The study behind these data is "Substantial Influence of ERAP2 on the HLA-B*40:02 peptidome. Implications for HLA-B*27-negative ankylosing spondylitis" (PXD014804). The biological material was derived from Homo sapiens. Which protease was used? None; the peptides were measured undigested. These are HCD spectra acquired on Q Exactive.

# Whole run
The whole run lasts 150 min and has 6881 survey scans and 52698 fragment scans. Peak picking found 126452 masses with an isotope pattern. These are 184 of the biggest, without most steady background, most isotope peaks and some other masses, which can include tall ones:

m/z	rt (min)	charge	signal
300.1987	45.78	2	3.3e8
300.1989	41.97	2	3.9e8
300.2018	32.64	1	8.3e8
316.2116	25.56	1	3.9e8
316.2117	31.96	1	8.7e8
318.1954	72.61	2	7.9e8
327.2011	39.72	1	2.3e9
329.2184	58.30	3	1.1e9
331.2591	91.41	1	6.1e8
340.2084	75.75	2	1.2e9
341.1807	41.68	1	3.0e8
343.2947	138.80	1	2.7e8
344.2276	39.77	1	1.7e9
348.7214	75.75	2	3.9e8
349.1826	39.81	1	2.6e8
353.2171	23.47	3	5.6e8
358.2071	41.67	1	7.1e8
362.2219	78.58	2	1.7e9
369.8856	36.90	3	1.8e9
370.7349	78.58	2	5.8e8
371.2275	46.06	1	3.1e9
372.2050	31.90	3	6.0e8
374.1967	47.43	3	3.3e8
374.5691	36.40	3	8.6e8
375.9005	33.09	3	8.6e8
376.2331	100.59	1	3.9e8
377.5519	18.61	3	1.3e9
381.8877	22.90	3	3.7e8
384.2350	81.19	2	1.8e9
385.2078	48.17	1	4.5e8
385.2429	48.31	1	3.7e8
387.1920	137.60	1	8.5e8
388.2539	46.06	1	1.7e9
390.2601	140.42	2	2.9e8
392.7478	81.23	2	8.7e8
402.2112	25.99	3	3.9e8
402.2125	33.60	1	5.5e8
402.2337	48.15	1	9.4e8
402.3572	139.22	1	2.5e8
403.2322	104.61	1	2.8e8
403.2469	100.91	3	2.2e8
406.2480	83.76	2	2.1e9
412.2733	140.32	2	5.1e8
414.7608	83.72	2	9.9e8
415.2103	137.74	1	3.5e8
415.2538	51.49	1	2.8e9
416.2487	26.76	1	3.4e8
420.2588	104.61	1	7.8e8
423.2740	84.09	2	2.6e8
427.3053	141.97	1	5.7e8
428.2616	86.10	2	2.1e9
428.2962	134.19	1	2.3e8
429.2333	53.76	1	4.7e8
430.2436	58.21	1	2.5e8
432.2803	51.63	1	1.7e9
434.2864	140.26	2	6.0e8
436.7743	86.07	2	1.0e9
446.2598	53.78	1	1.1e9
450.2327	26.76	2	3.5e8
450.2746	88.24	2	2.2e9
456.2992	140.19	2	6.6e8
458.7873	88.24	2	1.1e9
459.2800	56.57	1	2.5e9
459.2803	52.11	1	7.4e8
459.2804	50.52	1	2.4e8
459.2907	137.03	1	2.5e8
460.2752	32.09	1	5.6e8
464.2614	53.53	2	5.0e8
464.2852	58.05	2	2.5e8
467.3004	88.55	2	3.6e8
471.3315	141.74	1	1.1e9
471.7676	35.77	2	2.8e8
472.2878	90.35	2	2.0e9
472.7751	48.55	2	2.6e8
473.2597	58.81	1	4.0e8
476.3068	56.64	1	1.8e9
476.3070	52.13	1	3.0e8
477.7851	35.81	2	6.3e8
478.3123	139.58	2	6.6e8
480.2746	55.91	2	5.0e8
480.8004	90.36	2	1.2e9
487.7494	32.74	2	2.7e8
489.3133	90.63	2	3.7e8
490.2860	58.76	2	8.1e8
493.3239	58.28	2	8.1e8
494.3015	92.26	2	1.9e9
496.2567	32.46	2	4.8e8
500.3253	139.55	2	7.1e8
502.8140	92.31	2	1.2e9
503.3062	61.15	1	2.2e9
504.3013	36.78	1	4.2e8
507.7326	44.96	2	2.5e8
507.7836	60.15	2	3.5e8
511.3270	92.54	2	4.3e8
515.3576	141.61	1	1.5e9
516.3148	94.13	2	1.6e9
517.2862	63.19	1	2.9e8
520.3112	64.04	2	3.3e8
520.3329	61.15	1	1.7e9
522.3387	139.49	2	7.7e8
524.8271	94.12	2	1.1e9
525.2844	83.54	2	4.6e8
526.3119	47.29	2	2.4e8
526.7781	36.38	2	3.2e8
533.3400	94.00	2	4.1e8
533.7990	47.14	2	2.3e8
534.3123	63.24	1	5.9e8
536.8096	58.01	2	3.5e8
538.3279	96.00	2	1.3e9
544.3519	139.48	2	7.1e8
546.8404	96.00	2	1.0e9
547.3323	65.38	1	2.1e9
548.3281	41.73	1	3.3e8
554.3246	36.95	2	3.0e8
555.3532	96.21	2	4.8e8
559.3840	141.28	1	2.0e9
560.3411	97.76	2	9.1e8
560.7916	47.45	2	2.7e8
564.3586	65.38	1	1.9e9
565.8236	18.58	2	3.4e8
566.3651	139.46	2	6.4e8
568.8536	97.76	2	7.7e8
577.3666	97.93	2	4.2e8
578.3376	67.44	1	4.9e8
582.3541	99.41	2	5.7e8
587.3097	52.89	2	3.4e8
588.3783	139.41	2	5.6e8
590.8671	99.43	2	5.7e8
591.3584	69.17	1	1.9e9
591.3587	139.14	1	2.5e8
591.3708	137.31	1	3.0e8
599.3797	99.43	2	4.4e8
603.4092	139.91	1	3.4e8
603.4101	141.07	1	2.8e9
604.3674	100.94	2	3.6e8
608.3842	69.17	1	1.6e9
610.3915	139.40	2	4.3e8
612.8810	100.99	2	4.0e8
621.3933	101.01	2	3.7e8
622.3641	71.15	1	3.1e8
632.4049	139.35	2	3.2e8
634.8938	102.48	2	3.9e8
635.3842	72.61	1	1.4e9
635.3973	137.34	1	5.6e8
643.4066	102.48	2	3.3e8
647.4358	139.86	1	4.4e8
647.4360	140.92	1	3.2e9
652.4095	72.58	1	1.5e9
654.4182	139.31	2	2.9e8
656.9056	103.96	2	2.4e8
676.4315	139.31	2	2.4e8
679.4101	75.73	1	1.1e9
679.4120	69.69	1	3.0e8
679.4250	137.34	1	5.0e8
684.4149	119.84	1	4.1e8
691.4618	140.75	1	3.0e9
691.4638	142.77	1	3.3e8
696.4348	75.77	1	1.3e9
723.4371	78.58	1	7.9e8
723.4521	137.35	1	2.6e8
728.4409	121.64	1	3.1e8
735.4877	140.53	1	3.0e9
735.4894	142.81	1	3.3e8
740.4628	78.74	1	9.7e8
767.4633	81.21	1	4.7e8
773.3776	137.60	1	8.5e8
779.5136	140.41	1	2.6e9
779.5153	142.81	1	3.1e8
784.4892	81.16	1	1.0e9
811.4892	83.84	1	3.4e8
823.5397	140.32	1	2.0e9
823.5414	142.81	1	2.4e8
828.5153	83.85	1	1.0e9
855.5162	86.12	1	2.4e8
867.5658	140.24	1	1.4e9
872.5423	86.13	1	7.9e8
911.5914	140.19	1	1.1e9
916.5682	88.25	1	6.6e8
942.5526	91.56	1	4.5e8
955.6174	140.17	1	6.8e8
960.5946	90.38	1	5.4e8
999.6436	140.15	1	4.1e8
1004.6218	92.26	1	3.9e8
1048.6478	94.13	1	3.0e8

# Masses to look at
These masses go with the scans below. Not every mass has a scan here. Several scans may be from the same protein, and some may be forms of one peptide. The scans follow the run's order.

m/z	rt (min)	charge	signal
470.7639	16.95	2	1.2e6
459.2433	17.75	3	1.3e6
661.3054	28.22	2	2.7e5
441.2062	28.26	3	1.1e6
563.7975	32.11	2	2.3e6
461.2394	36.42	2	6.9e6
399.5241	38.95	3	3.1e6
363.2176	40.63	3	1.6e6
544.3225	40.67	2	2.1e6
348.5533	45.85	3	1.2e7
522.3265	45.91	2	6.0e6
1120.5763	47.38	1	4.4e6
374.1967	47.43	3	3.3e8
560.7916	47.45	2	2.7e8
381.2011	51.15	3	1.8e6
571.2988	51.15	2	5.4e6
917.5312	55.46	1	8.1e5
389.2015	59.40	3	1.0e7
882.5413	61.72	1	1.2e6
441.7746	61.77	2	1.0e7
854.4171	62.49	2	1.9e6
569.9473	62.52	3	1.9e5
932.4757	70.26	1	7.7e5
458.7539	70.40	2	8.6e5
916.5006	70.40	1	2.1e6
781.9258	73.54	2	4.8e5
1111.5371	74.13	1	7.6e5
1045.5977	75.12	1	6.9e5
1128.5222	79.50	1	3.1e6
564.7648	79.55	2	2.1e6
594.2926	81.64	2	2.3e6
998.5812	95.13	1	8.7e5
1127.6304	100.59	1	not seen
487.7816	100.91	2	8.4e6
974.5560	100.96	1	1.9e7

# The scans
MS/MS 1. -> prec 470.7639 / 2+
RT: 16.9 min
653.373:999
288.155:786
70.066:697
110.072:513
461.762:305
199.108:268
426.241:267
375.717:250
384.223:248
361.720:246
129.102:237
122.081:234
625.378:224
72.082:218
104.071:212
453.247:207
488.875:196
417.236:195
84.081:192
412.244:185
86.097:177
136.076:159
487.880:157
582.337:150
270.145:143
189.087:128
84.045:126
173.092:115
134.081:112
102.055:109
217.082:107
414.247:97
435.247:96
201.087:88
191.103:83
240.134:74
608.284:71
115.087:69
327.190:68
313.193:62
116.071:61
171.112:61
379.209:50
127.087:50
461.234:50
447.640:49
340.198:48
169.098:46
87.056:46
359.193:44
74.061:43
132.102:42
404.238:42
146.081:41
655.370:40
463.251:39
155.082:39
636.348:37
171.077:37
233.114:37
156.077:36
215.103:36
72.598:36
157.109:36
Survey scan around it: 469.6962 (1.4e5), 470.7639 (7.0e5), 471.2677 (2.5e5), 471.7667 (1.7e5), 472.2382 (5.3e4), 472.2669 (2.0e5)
What each peak is: 191.103 [y(2)+], 288.155 [y(3)+], 359.193 [y(4)+], 414.247 [b(3)+], 582.337 [b(5)+], 653.373 [b(6)+], 327.190 [b(6)++], 375.717 [b(7)++], 426.241 [b(8)++], 173.092 [y(2)-H2O+], 270.145 [y(3)-H2O+], 636.348 [b(6)-NH3+], 417.236 [b(8)-H2O++], 625.378 [a(6)+], 461.762 [parent-H2O++], 169.098 [int(PA)], 171.112 [int(PT-CO)], 199.108 [int(PT)], 240.134 [int(PAA)], 70.066 [immonium P], 74.061 [immonium T], 84.045 [immonium E-H2O], 84.081 [immonium K-NH3], 102.055 [immonium E]
Proposed sequence: REKPAAPTA
Match confidence: 99%

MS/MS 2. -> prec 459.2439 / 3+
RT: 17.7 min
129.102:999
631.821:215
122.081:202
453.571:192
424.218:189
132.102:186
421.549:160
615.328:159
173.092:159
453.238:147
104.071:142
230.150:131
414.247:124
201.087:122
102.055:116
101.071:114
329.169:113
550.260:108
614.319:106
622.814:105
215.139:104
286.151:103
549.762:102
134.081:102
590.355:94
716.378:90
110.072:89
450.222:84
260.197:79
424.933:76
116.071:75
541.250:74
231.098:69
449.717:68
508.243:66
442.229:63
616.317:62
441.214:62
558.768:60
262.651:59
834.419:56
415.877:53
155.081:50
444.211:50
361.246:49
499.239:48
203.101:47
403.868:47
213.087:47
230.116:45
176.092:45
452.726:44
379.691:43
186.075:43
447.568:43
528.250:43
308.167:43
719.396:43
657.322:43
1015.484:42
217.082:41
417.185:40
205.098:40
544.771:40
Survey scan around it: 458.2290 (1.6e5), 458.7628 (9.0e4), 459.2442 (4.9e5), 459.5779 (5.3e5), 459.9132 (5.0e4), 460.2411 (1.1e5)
What each peak is: 132.102 [y(1)+], 260.197 [y(2)+], 361.246 [y(3)+], 590.355 [y(5)+], 719.396 [y(6)+], 834.419 [y(7)+], 286.151 [b(2)+], 414.247 [b(3)+], 329.169 [b(5)++], 444.211 [b(7)++], 1015.484 [b(8)+], 508.243 [b(8)++], 558.768 [b(9)++], 622.814 [b(10)++], 262.651 [b(4)-H2O++], 499.239 [b(8)-H2O++], 549.762 [b(9)-H2O++], 550.260 [b(9)-NH3++], 453.238 [parent-H2O+++], 453.571 [parent-NH3+++], 101.071 [immonium Q], 102.055 [immonium E]
Proposed sequence: REKQDETQTKI
Match confidence: 99%

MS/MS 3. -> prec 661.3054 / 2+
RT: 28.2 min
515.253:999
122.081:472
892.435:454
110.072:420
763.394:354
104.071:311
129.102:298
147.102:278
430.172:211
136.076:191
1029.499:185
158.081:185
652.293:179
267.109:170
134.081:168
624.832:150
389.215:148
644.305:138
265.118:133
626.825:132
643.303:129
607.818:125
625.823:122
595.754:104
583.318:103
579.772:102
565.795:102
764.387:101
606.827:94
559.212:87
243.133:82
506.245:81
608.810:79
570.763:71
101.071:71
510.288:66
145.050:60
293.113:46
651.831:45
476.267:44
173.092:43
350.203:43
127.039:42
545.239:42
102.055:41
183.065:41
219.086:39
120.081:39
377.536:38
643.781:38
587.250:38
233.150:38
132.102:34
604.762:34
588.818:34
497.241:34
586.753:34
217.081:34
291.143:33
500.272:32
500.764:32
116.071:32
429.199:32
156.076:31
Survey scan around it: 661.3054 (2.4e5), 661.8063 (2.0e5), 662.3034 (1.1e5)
What each peak is: 132.102 [y(1)+], 233.150 [y(2)+], 763.394 [y(7)+], 892.435 [y(8)+], 1029.499 [y(9)+], 515.253 [y(9)++], 579.772 [y(10)++], 293.113 [b(2)+], 430.172 [b(3)+], 559.212 [b(4)+], 545.239 [b(9)++], 595.754 [b(10)++], 506.245 [y(9)-H2O++], 570.763 [y(10)-H2O++], 586.753 [b(10)-H2O++], 587.250 [b(10)-NH3++], 265.118 [a(2)+], 652.293 [parent-H2O++], 217.081 [int(ES)], 267.109 [int(EH)], 102.055 [immonium E], 110.072 [immonium H], 136.076 [immonium Y]
Proposed sequence: YEHETGRESTL
Match confidence: 95%

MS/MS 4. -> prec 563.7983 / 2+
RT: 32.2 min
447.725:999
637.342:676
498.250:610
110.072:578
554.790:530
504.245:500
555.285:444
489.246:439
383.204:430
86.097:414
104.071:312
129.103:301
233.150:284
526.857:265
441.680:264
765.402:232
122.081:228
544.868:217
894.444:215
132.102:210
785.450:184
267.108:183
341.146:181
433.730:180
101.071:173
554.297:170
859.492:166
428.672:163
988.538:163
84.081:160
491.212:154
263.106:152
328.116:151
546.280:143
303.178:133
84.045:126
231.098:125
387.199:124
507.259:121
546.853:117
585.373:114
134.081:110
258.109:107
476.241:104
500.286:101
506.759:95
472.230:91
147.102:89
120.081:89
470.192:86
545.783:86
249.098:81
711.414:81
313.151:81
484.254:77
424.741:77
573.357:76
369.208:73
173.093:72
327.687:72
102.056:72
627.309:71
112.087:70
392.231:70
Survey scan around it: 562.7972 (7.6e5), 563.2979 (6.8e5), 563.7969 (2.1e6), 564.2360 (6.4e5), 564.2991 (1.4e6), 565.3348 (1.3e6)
What each peak is: 132.102 [y(1)+], 233.150 [y(2)+], 627.309 [y(5)+], 231.098 [b(2)+], 387.199 [b(3)+], 500.286 [b(4)+], 637.342 [b(5)+], 765.402 [b(6)+], 383.204 [b(6)++], 894.444 [b(7)+], 447.725 [b(7)++], 498.250 [b(8)++], 489.246 [b(8)-H2O++], 554.790 [parent-H2O++], 555.285 [parent-NH3++], 258.109 [int(QE)], 84.045 [immonium E-H2O], 86.097 [immonium L/I], 101.071 [immonium Q], 102.056 [immonium E], 110.072 [immonium H], 112.087 [immonium R-NH3]
Proposed sequence: TERIHQETL
Match confidence: 99%

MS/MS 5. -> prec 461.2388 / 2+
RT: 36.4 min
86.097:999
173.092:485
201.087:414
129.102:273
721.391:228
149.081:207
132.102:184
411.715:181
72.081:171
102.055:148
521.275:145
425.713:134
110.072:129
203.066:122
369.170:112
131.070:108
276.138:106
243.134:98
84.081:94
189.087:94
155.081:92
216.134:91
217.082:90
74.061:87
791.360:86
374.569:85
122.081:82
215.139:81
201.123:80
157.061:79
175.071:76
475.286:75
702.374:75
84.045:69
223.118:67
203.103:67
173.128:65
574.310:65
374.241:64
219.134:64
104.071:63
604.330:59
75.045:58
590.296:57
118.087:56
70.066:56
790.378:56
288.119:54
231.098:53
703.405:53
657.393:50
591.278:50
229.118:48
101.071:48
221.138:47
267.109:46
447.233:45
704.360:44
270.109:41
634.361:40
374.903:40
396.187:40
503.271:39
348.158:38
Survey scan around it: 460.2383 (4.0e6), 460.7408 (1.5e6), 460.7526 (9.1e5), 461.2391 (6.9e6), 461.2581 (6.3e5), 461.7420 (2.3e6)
What each peak is: 132.102 [y(1)+], 374.241 [y(3)+], 521.275 [y(4)+], 634.361 [y(5)+], 721.391 [y(6)+], 201.087 [b(2)+], 288.119 [b(3)+], 790.378 [b(7)+], 229.118 [y(2)-NH3+], 657.393 [y(6)-CH4SO+], 704.360 [y(6)-NH3+], 270.109 [b(3)-H2O+], 173.092 [a(2)+], 173.128 [int(SI-CO)], 189.087 [int(ES-CO)], 201.123 [int(SI)], 217.082 [int(ES)], 276.138 [int(M(ox)K)], 348.158 [int(SIM(ox))], 84.045 [immonium E-H2O], 84.081 [immonium K-NH3], 86.097 [immonium L/I], 102.055 [immonium E]
Proposed sequence: AESIM(ox)KNL
Match confidence: 99%

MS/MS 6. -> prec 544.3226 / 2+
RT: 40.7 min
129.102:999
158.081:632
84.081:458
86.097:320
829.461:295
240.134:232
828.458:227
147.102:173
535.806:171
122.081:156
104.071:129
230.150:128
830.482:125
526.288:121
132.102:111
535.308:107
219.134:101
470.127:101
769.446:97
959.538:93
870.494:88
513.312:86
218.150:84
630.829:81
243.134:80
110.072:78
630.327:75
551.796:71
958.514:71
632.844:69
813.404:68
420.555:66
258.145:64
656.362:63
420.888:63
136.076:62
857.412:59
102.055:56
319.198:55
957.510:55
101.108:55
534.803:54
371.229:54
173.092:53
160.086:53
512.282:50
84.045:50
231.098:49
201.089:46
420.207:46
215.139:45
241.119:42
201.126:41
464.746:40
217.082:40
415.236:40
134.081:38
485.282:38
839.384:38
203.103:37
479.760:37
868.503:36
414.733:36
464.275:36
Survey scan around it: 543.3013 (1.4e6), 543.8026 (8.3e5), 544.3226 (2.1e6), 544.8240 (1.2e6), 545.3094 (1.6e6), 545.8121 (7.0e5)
What each peak is: 218.150 [y(2)+], 319.198 [y(3)+], 959.538 [y(9)+], 258.145 [b(2)+], 371.229 [b(3)+], 656.362 [b(6)+], 769.446 [b(7)+], 870.494 [b(8)+], 201.126 [y(2)-NH3+], 240.134 [b(2)-H2O+], 241.119 [b(2)-NH3+], 101.108 [a(1)+], 230.150 [a(2)+], 535.806 [parent-NH3++], 84.045 [immonium E-H2O], 84.081 [immonium K-NH3], 86.097 [immonium L/I], 102.055 [immonium E]
Proposed sequence: KELEGVITKA
Match confidence: 99%

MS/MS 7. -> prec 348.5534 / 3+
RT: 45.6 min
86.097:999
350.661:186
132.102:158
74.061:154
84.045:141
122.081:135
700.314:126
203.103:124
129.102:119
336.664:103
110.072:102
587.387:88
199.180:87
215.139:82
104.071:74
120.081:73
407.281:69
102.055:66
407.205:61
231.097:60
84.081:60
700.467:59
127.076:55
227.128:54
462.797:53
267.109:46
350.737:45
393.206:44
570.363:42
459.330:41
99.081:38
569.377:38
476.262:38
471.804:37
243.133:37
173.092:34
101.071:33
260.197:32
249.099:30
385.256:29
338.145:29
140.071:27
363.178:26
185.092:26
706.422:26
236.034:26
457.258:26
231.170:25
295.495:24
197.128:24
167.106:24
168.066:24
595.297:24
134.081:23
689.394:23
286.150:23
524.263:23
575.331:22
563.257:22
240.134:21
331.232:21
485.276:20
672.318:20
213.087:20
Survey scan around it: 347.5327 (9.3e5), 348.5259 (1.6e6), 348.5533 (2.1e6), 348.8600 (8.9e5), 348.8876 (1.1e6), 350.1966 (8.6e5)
What each peak is: 132.102 [y(1)+], 260.197 [y(2)+], 331.232 [y(3)+], 459.330 [y(4)+], 587.387 [y(5)+], 700.467 [y(6)+], 350.737 [y(6)++], 407.281 [y(7)++], 471.804 [y(8)++], 231.097 [b(2)+], 457.258 [b(4)+], 570.363 [y(5)-NH3+], 462.797 [y(8)-H2O++], 213.087 [b(2)-H2O+], 74.061 [a(1)+], 203.103 [a(2)+], 215.139 [int(EL-CO)], 243.133 [int(EL)], 84.045 [immonium E-H2O], 84.081 [immonium K-NH3], 86.097 [immonium L/I], 101.071 [immonium Q], 102.055 [immonium E]
Proposed sequence: TELIQKAKL
Match confidence: 99%

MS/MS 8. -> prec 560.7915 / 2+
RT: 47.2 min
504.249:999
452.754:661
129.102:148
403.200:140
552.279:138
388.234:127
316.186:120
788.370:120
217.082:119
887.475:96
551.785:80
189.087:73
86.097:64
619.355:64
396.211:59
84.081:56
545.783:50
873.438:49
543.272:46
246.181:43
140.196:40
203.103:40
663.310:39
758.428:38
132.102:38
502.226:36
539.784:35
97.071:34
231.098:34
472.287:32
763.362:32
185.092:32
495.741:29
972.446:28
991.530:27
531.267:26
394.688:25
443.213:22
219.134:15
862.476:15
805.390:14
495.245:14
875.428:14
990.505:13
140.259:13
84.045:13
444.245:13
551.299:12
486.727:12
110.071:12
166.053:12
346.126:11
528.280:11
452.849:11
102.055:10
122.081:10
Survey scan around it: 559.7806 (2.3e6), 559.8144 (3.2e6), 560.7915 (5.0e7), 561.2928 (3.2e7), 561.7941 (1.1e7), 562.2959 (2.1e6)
What each peak is: 132.102 [y(1)+], 219.134 [y(2)+], 316.186 [y(3)+], 472.287 [y(4)+], 619.355 [y(5)+], 388.234 [y(6)++], 452.754 [y(7)++], 217.082 [b(2)+], 346.126 [b(3)+], 502.226 [b(4)+], 805.390 [b(6)+], 403.200 [b(6)++], 495.245 [b(8)++], 758.428 [y(6)-NH3+], 887.475 [y(7)-NH3+], 444.245 [y(7)-NH3++], 788.370 [b(6)-NH3+], 394.688 [b(6)-NH3++], 443.213 [b(7)-NH3++], 972.446 [b(8)-NH3+], 486.727 [b(8)-NH3++], 189.087 [a(2)+], 551.785 [parent-H2O++], 552.279 [parent-NH3++], 185.092 [int(PS)], 84.045 [immonium E-H2O], 86.097 [immonium L/I], 102.055 [immonium E]
Proposed sequence: SEERFRPSL
Match confidence: 99%

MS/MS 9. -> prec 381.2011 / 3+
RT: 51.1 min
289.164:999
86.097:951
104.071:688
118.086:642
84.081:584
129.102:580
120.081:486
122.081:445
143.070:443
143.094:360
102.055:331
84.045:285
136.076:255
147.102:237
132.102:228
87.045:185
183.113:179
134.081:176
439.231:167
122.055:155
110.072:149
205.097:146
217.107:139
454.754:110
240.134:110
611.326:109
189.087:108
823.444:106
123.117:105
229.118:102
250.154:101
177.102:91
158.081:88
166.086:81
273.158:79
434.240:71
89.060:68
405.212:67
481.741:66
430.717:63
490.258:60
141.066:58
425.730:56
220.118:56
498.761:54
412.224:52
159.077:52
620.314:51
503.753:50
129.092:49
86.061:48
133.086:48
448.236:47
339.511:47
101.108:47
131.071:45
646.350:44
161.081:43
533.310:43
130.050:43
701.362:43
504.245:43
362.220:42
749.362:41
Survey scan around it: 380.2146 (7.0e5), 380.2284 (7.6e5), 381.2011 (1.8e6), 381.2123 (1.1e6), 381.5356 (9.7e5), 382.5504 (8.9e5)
What each peak is: 118.086 [y(1)+], 405.212 [b(3)+], 533.310 [b(4)+], 448.236 [b(8)++], 229.118 [y(2)-H2O+], 240.134 [b(2)-H2O+], 439.231 [b(8)-H2O++], 503.753 [b(9)-H2O++], 504.245 [b(9)-NH3++], 101.108 [a(1)+], 84.045 [immonium E-H2O], 84.081 [immonium K-NH3], 102.055 [immonium E], 120.081 [immonium F]
Proposed sequence: KEFKGFGTEV
Match confidence: 90%

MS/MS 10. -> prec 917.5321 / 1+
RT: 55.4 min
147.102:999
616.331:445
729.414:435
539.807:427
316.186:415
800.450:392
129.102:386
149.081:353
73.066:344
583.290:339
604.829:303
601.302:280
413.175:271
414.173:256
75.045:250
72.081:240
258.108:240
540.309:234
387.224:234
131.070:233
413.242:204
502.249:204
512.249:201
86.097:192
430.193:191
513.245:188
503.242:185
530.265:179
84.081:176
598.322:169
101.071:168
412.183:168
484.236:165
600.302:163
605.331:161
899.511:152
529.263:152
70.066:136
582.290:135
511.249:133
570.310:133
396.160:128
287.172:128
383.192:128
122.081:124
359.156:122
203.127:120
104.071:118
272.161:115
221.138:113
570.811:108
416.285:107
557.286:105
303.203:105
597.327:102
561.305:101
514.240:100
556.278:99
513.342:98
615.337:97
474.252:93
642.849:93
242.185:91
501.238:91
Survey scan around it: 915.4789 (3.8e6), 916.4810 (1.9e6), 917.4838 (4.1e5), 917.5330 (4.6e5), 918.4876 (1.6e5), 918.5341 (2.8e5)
What each peak is: 303.203 [y(3)+], 416.285 [y(4)+], 502.249 [b(5)+], 615.337 [b(6)+], 800.450 [b(8)+], 484.236 [b(5)-H2O+], 597.327 [b(6)-H2O+], 474.252 [a(5)+], 899.511 [parent-H2O+], 72.081 [immonium V], 84.081 [immonium K-NH3], 86.097 [immonium L/I]
Proposed sequence: TETGILKGV
Match confidence: 90%

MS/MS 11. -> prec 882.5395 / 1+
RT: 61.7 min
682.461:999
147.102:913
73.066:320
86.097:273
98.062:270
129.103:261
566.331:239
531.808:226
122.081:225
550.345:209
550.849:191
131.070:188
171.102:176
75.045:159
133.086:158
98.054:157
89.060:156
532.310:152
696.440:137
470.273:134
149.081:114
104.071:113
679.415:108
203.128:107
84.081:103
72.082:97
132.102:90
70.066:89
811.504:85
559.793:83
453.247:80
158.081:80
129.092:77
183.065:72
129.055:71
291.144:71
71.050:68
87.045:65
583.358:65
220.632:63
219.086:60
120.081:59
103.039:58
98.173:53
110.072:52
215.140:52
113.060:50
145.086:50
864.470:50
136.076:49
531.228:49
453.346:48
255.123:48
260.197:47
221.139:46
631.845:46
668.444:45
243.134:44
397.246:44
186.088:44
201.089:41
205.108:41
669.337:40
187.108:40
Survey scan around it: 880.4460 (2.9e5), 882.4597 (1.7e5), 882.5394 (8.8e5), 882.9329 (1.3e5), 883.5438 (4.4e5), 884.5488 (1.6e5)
What each peak is: 187.108 [y(2)+], 682.461 [y(6)+], 811.504 [y(7)+], 201.089 [b(2)+], 470.273 [b(4)+], 583.358 [b(5)+], 696.440 [b(6)+], 453.247 [b(4)-NH3+], 566.331 [b(5)-NH3+], 679.415 [b(6)-NH3+], 668.444 [a(6)+], 70.066 [immonium P], 86.097 [immonium L/I]
Proposed sequence: AEIRIIPA
Match confidence: 99%

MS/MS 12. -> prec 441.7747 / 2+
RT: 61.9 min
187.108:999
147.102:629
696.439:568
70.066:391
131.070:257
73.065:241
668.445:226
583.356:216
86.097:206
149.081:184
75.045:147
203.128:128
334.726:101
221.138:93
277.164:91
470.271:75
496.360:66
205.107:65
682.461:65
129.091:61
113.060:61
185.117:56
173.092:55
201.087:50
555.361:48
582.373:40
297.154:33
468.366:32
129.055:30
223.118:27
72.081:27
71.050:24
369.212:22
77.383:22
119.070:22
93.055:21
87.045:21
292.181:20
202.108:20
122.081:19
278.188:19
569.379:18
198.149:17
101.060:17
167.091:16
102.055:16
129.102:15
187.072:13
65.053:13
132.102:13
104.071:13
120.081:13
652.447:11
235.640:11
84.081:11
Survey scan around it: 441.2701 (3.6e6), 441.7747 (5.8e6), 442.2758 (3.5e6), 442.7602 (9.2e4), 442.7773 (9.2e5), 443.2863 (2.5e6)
Same neutral mass as scan 11, at another charge and at about the same time. Shared peaks include that scan's b(2)+, b(4)+, b(5)+, b(6)+, y(2)+ and y(6)+.
What each peak is: 187.108 [y(2)+], 569.379 [y(5)+], 682.461 [y(6)+], 201.087 [b(2)+], 470.271 [b(4)+], 235.640 [b(4)++], 583.356 [b(5)+], 292.181 [b(5)++], 696.439 [b(6)+], 173.092 [a(2)+], 555.361 [a(5)+], 668.445 [a(6)+], 496.360 [int(IRII)], 70.066 [immonium P], 86.097 [immonium L/I], 102.055 [immonium E]
Proposed sequence: AEIRIIPA
Match confidence: 99%

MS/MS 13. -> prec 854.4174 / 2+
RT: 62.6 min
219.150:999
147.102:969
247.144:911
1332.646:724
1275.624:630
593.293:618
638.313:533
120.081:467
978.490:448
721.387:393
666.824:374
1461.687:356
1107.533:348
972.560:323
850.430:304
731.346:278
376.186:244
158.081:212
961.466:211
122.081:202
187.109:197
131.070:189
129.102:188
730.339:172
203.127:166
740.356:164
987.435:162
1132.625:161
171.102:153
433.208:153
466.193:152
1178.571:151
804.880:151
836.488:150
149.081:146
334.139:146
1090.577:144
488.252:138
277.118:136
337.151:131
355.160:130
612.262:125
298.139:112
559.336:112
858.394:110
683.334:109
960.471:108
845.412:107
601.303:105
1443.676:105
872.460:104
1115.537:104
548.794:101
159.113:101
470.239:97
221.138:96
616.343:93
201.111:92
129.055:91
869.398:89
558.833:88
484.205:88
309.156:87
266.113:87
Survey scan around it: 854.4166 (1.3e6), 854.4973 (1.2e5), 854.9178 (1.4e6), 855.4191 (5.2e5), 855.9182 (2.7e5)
What each peak is: 593.293 [y(6)+], 721.387 [y(7)+], 850.430 [y(8)+], 978.490 [y(9)+], 1107.533 [y(10)+], 1178.571 [y(11)+], 1275.624 [y(12)+], 638.313 [y(12)++], 1332.646 [y(13)+], 666.824 [y(13)++], 1461.687 [y(14)+], 731.346 [y(14)++], 804.880 [y(15)++], 247.144 [b(2)+], 376.186 [b(3)+], 433.208 [b(4)+], 601.303 [b(6)+], 730.339 [b(7)+], 858.394 [b(8)+], 987.435 [b(9)+], 1115.537 [b(10)+], 187.109 [y(2)-H2O+], 960.471 [y(9)-H2O+], 961.466 [y(9)-NH3+], 1443.676 [y(14)-H2O+], 219.150 [a(2)+], 845.412 [parent-H2O++], 277.118 [int(FE)], 298.139 [int(PAE)], 334.139 [int(FEG)], 355.160 [int(EGPA)], 488.252 [int(PGFSV)], 683.334 [int(PAEQEK)], 120.081 [immonium F]
Proposed sequence: VFEGPAEQEKPGFSVS
Match confidence: 99%

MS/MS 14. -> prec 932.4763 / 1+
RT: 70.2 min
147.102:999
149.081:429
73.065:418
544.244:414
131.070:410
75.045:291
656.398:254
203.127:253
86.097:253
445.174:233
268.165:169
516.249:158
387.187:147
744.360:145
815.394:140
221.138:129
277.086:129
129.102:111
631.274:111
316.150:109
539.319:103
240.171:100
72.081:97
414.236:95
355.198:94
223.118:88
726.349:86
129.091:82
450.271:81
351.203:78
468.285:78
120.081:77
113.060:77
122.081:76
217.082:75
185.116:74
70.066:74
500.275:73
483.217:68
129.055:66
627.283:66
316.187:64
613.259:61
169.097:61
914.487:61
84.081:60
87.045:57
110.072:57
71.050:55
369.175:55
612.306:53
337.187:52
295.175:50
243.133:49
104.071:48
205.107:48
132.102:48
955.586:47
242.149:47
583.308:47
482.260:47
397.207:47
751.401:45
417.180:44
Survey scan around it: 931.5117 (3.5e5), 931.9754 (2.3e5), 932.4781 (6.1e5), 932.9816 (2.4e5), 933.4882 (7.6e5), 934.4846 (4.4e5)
What each peak is: 656.398 [y(7)+], 277.086 [b(2)+], 445.174 [b(4)+], 544.244 [b(5)+], 631.274 [b(6)+], 744.360 [b(7)+], 815.394 [b(8)+], 613.259 [b(6)-H2O+], 726.349 [b(7)-H2O+], 751.401 [b(8)-CH4SO+], 417.180 [a(4)+], 516.249 [a(5)+], 268.165 [int(PAV)], 355.198 [int(PAVS)], 397.207 [int(EPAV)], 468.285 [int(PAVSL)], 539.319 [int(PAVSLA)], 70.066 [immonium P], 72.081 [immonium V], 86.097 [immonium L/I]
Proposed sequence: M(ox)EPAVSLAV
Match confidence: 99%

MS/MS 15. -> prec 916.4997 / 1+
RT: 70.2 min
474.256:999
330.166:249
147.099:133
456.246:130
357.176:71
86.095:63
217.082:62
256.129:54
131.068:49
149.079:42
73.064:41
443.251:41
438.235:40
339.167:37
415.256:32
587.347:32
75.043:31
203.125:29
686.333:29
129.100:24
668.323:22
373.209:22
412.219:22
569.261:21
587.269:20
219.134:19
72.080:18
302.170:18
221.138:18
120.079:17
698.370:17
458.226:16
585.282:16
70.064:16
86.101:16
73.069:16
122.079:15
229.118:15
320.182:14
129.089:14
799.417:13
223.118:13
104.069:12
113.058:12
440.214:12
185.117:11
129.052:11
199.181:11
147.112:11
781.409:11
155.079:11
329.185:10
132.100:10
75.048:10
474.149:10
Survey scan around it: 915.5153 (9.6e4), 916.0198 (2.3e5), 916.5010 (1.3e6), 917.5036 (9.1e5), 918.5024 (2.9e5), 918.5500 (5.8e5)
What each peak is: 219.134 [y(2)+], 320.182 [y(3)+], 474.256 [y(5)+], 587.347 [y(6)+], 217.082 [b(2)+], 330.166 [b(3)+], 443.251 [b(4)+], 698.370 [b(7)+], 799.417 [b(8)+], 456.246 [y(5)-H2O+], 781.409 [b(8)-H2O+], 302.170 [a(3)+], 415.256 [a(4)+], 256.129 [int(PGT)], 357.176 [int(PGTT)], 70.064 [immonium P], 72.080 [immonium V], 86.095 [immonium L/I]
Proposed sequence: SELIPGTTV
Match confidence: 98%

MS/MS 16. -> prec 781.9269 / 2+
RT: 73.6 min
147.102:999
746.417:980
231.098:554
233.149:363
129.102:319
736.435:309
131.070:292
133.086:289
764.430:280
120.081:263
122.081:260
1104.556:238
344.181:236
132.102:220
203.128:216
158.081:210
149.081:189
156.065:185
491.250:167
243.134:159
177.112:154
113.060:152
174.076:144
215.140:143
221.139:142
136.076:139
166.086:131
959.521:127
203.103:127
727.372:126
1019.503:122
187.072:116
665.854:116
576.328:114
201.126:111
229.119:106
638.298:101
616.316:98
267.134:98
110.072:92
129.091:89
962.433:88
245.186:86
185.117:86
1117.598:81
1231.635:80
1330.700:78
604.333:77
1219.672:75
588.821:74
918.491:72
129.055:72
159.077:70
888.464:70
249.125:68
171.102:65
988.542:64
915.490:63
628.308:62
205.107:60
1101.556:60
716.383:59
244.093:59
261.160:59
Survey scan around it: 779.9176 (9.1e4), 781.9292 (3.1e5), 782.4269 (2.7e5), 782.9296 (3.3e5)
What each peak is: 132.102 [y(1)+], 233.149 [y(2)+], 959.521 [y(8)+], 1219.672 [y(10)+], 231.098 [b(2)+], 344.181 [b(3)+], 491.250 [b(4)+], 604.333 [b(5)+], 988.542 [b(8)+], 1117.598 [b(9)+], 1231.635 [b(10)+], 616.316 [b(10)++], 1330.700 [b(11)+], 665.854 [b(11)++], 716.383 [b(12)++], 215.140 [y(2)-H2O+], 203.103 [a(2)+], 120.081 [immonium F]
Proposed sequence: TEIFIKQQENVTL
Match confidence: 99%

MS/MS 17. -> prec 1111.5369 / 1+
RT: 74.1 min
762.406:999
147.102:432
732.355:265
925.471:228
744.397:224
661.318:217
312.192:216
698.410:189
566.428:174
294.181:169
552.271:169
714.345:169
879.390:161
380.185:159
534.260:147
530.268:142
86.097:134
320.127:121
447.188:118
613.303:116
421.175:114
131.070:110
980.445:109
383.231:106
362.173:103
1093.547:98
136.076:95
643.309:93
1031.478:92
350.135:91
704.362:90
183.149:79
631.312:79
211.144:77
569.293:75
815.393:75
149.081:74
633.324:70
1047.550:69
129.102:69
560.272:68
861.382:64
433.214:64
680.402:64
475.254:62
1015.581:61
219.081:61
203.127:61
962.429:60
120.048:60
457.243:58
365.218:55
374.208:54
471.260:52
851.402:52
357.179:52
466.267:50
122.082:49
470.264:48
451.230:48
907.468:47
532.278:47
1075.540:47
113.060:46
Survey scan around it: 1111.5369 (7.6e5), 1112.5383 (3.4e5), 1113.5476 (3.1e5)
What each peak is: 380.185 [y(3)+], 552.271 [y(5)+], 762.406 [y(7)+], 925.471 [y(8)+], 350.135 [b(3)+], 447.188 [b(4)+], 560.272 [b(5)+], 661.318 [b(6)+], 732.355 [b(7)+], 879.390 [b(8)+], 980.445 [b(9)+], 362.173 [y(3)-H2O+], 433.214 [y(4)-H2O+], 534.260 [y(5)-H2O+], 698.410 [y(7)-CH4SO+], 744.397 [y(7)-H2O+], 907.468 [y(8)-H2O+], 643.309 [b(6)-H2O+], 714.345 [b(7)-H2O+], 815.393 [b(8)-CH4SO+], 861.382 [b(8)-H2O+], 962.429 [b(9)-H2O+], 532.278 [a(5)+], 633.324 [a(6)+], 704.362 [a(7)+], 851.402 [a(8)+], 183.149 [int(PL-CO)], 211.144 [int(PL)], 219.081 [int(AM(ox))], 294.181 [int(PLT-H2O)], 312.192 [int(PLT)], 320.127 [int(TAM(ox))], 374.208 [int(YPL)], 383.231 [int(PLTA)], 421.175 [int(TAM(ox)T)], 475.254 [int(YPLT)], 530.268 [int(PLTAM(ox))], 631.312 [int(PLTAM(ox)T)], 86.097 [immonium L/I], 136.076 [immonium Y]
Proposed sequence: GEYPLTAM(ox)TL
Match confidence: 99%

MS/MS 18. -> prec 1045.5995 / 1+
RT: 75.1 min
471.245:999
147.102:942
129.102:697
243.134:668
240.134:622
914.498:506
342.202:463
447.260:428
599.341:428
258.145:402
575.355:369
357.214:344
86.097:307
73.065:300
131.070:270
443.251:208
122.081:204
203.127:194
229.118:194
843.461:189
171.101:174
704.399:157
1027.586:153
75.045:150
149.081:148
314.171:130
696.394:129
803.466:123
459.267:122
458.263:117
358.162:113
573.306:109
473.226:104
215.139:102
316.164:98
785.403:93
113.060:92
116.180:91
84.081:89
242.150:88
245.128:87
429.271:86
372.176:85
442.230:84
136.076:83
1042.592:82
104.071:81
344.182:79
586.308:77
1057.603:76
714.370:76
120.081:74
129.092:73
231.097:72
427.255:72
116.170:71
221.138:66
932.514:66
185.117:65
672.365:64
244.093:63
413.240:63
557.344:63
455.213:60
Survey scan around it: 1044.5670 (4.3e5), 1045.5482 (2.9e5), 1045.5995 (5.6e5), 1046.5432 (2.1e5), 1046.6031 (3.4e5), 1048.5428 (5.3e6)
What each peak is: 447.260 [y(4)+], 575.355 [y(5)+], 704.399 [y(6)+], 803.466 [y(7)+], 932.514 [y(8)+], 243.134 [b(2)+], 342.202 [b(3)+], 471.245 [b(4)+], 599.341 [b(5)+], 696.394 [b(6)+], 843.461 [b(7)+], 914.498 [b(8)+], 215.139 [a(2)+], 443.251 [a(4)+], 1027.586 [parent-H2O+], 229.118 [int(EV)], 240.134 [int(EK-H2O)], 245.128 [int(PF)], 258.145 [int(EK)], 316.164 [int(PFA)], 357.214 [int(VEK)], 358.162 [int(EVE)], 84.081 [immonium K-NH3], 86.097 [immonium L/I], 120.081 [immonium F]
Proposed sequence: IEVEKPFAI
Match confidence: 90%

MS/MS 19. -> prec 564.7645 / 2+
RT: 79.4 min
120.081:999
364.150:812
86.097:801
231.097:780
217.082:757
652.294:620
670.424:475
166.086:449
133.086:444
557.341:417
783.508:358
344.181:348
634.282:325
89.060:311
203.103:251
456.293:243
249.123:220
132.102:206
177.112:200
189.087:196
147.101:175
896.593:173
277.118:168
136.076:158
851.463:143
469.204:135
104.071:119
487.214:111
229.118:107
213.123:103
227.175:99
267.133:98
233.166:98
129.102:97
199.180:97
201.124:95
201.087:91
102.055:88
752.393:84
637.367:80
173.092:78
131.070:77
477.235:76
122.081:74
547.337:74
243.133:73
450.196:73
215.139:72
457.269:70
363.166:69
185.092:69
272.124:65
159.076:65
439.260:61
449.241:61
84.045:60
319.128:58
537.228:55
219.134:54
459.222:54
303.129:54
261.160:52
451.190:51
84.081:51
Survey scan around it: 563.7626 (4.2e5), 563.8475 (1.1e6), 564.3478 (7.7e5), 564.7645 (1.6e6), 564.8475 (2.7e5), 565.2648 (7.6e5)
What each peak is: 166.086 [y(1)+], 267.133 [y(2)+], 652.294 [y(7)+], 217.082 [b(2)+], 364.150 [b(3)+], 477.235 [b(4)+], 249.123 [y(2)-H2O+], 363.166 [y(4)-H2O+], 450.196 [y(5)-H2O+], 537.228 [y(6)-H2O+], 634.282 [y(7)-H2O+], 459.222 [b(4)-H2O+], 189.087 [a(2)+], 449.241 [a(4)+], 159.076 [int(GT)], 185.092 [int(PS)], 233.166 [int(FL-CO)], 261.160 [int(FL)], 272.124 [int(PSS)], 277.118 [int(EF)], 303.129 [int(SGGT)], 487.214 [int(PSSGGT)], 84.045 [immonium E-H2O], 86.097 [immonium L/I], 102.055 [immonium E], 120.081 [immonium F]
Proposed sequence: SEFLPSSGGTF
Match confidence: 99%

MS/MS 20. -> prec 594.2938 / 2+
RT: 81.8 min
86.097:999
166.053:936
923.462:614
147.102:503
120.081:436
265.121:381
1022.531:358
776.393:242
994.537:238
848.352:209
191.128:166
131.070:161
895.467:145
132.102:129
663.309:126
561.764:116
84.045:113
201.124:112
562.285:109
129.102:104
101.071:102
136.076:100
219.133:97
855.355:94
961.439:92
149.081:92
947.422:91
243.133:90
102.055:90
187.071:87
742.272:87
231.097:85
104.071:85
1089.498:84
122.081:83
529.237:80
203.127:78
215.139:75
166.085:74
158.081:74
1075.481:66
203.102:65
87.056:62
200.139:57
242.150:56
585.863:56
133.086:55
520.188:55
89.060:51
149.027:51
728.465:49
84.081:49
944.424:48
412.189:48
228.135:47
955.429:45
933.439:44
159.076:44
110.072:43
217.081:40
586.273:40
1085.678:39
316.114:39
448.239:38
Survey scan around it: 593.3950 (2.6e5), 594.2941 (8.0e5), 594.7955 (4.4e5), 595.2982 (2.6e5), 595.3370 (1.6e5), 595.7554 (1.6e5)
What each peak is: 166.053 [y(1)+], 265.121 [y(2)+], 412.189 [y(3)+], 231.097 [b(2)+], 663.309 [b(5)+], 776.393 [b(6)+], 923.462 [b(7)+], 1022.531 [b(8)+], 201.124 [y(2)-CH4SO+], 203.102 [a(2)+], 895.467 [a(7)+], 994.537 [a(8)+], 215.139 [int(EL-CO)], 243.133 [int(EL)], 84.045 [immonium E-H2O], 86.097 [immonium L/I], 102.055 [immonium E], 120.081 [immonium F]
Proposed sequence: TERFELFVM(ox)
Match confidence: 99%

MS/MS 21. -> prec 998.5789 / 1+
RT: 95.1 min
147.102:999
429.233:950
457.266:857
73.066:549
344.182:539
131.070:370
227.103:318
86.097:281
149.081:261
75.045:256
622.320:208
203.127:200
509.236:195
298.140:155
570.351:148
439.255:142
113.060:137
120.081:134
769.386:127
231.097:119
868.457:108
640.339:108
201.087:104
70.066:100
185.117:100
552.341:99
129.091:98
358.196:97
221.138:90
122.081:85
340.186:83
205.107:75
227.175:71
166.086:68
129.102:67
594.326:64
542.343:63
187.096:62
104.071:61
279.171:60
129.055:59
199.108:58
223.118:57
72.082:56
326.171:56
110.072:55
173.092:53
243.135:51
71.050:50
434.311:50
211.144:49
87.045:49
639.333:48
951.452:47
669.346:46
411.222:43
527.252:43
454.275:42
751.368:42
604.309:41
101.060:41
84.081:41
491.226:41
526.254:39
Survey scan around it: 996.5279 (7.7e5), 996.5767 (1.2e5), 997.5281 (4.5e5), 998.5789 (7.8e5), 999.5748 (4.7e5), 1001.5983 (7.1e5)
What each peak is: 429.233 [y(4)+], 344.182 [b(3)+], 457.266 [b(4)+], 570.351 [b(5)+], 201.087 [y(2)-H2O+], 298.140 [y(3)-H2O+], 411.222 [y(4)-H2O+], 439.255 [b(4)-H2O+], 552.341 [b(5)-H2O+], 340.186 [int(IPE)], 70.066 [immonium P], 86.097 [immonium L/I]
Proposed sequence: LTEILIPEA
Match confidence: 55%
Other candidates: LTELLALEP (25%); TEILIPEAL (5%)

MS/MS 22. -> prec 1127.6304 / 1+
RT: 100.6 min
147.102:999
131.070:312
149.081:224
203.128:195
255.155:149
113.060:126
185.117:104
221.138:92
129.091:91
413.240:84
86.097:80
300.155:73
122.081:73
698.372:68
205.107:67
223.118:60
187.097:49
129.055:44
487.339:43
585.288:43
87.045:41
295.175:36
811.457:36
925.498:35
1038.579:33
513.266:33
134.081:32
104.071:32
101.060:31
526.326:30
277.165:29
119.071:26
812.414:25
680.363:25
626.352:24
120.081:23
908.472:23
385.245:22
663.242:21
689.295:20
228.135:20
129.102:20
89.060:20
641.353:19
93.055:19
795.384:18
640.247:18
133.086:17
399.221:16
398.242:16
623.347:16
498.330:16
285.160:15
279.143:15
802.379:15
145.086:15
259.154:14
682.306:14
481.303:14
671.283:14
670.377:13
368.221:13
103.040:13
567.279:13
What each peak is: 300.155 [b(3)+], 413.240 [b(4)+], 526.326 [b(5)+], 641.353 [b(6)+], 698.372 [b(7)+], 811.457 [b(8)+], 925.498 [b(9)+], 1038.579 [b(10)+], 585.288 [y(6)-NH3+], 680.363 [b(7)-H2O+], 908.472 [b(9)-NH3+], 385.245 [a(4)+], 498.330 [a(5)+], 670.377 [a(7)+], 86.097 [immonium L/I]
Proposed sequence: GEIIIDGINIA
Match confidence: 90%

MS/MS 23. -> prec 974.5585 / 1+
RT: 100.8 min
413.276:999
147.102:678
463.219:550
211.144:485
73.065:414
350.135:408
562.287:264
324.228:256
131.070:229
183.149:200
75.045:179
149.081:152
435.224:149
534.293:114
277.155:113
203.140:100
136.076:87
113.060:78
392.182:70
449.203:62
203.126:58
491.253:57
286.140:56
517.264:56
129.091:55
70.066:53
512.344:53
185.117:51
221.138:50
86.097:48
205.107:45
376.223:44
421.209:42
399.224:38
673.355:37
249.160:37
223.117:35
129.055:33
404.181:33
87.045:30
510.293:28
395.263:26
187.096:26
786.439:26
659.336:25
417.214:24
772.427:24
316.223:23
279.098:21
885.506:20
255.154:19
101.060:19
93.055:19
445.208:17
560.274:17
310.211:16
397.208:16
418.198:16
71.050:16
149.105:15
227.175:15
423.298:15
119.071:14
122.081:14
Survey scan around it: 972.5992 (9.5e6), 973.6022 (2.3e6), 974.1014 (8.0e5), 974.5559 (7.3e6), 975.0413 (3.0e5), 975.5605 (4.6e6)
What each peak is: 203.140 [y(2)+], 316.223 [y(3)+], 413.276 [y(4)+], 512.344 [y(5)+], 350.135 [b(3)+], 463.219 [b(4)+], 562.287 [b(5)+], 659.336 [b(6)+], 772.427 [b(7)+], 885.506 [b(8)+], 395.263 [y(4)-H2O+], 445.208 [b(4)-H2O+], 435.224 [a(4)+], 534.293 [a(5)+], 310.211 [int(LVP)], 324.228 [int(PIL)], 376.223 [int(YLV)], 392.182 [int(DYL)], 423.298 [int(LVPI)], 491.253 [int(DYLV)], 70.066 [immonium P], 86.097 [immonium L/I], 136.076 [immonium Y]
Proposed sequence: ADYLVPILA
Match confidence: 99%

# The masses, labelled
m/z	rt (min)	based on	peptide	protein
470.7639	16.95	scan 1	REKPAAPTA	PPP1R15B
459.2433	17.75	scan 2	REKQDETQTKI	CTNNA1
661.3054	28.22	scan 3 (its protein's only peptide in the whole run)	YEHETGRESTL	UTP20 (rests on one peptide)
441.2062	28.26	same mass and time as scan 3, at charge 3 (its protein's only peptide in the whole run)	YEHETGRESTL	UTP20 (rests on one peptide)
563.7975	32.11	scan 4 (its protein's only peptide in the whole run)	TERIHQETL	BBOF1 (rests on one peptide)
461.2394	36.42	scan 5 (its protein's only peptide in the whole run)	AESIM(ox)KNL	LDHA (rests on one peptide)
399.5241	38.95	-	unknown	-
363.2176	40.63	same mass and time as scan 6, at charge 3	KELEGVITKA	USO1
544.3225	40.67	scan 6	KELEGVITKA	USO1
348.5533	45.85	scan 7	TELIQKAKL	YWHAQ
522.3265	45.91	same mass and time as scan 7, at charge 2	TELIQKAKL	YWHAQ
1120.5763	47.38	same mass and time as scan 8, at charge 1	SEERFRPSL	CTNNA1
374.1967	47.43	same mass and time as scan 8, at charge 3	SEERFRPSL	CTNNA1
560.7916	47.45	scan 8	SEERFRPSL	CTNNA1
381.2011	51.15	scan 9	KEFKGFGTEV	ETNK1
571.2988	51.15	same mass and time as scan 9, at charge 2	KEFKGFGTEV	ETNK1
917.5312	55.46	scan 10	TETGILKGV	WDR74
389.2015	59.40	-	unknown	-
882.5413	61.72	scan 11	AEIRIIPA	DHCR24
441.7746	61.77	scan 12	AEIRIIPA	DHCR24
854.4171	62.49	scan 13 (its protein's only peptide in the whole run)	VFEGPAEQEKPGFSVS	ZNF672 (rests on one peptide)
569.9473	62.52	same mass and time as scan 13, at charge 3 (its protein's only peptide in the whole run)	VFEGPAEQEKPGFSVS	ZNF672 (rests on one peptide)
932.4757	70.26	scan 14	M(ox)EPAVSLAV	DHCR24
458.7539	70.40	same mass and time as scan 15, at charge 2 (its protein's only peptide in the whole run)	SELIPGTTV	ITGB3 (rests on one peptide)
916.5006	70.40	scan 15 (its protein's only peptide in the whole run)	SELIPGTTV	ITGB3 (rests on one peptide)
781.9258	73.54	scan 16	TEIFIKQQENVTL	USO1
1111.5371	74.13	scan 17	GEYPLTAM(ox)TL	WDR74
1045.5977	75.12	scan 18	IEVEKPFAI	PPIB
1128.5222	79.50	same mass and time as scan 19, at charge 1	SEFLPSSGGTF	SEC31A
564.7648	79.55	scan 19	SEFLPSSGGTF	SEC31A
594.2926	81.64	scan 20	TERFELFVM(ox)	KARS1
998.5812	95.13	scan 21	LTEILIPEA (uncertain)	-
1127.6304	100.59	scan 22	GEIIIDGINIA	ABCC1
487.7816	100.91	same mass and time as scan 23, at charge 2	ADYLVPILA	ARL6IP1
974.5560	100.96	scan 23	ADYLVPILA	ARL6IP1

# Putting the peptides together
- Scans 2 and 8: 2 peptides of Catenin alpha-1 (CTNNA1, P35221). These scans cover residues 297-305 and 872-882 of its 906 residues.
- Scans 6 and 16: 2 peptides of General vesicular transport factor p115 (USO1, O60763). These scans cover residues 114-126 and 618-627 of its 962 residues.
- Scans 10 and 17: 2 peptides of WD repeat-containing protein 74 (WDR74, Q6RFH5). These scans cover residues 15-23 and 226-235 of its 385 residues.
- Scans 11, 12 and 14: 2 peptides of Delta(24)-sterol reductase (DHCR24, Q15392). These scans cover residues 1-9 and 227-234 of its 516 residues.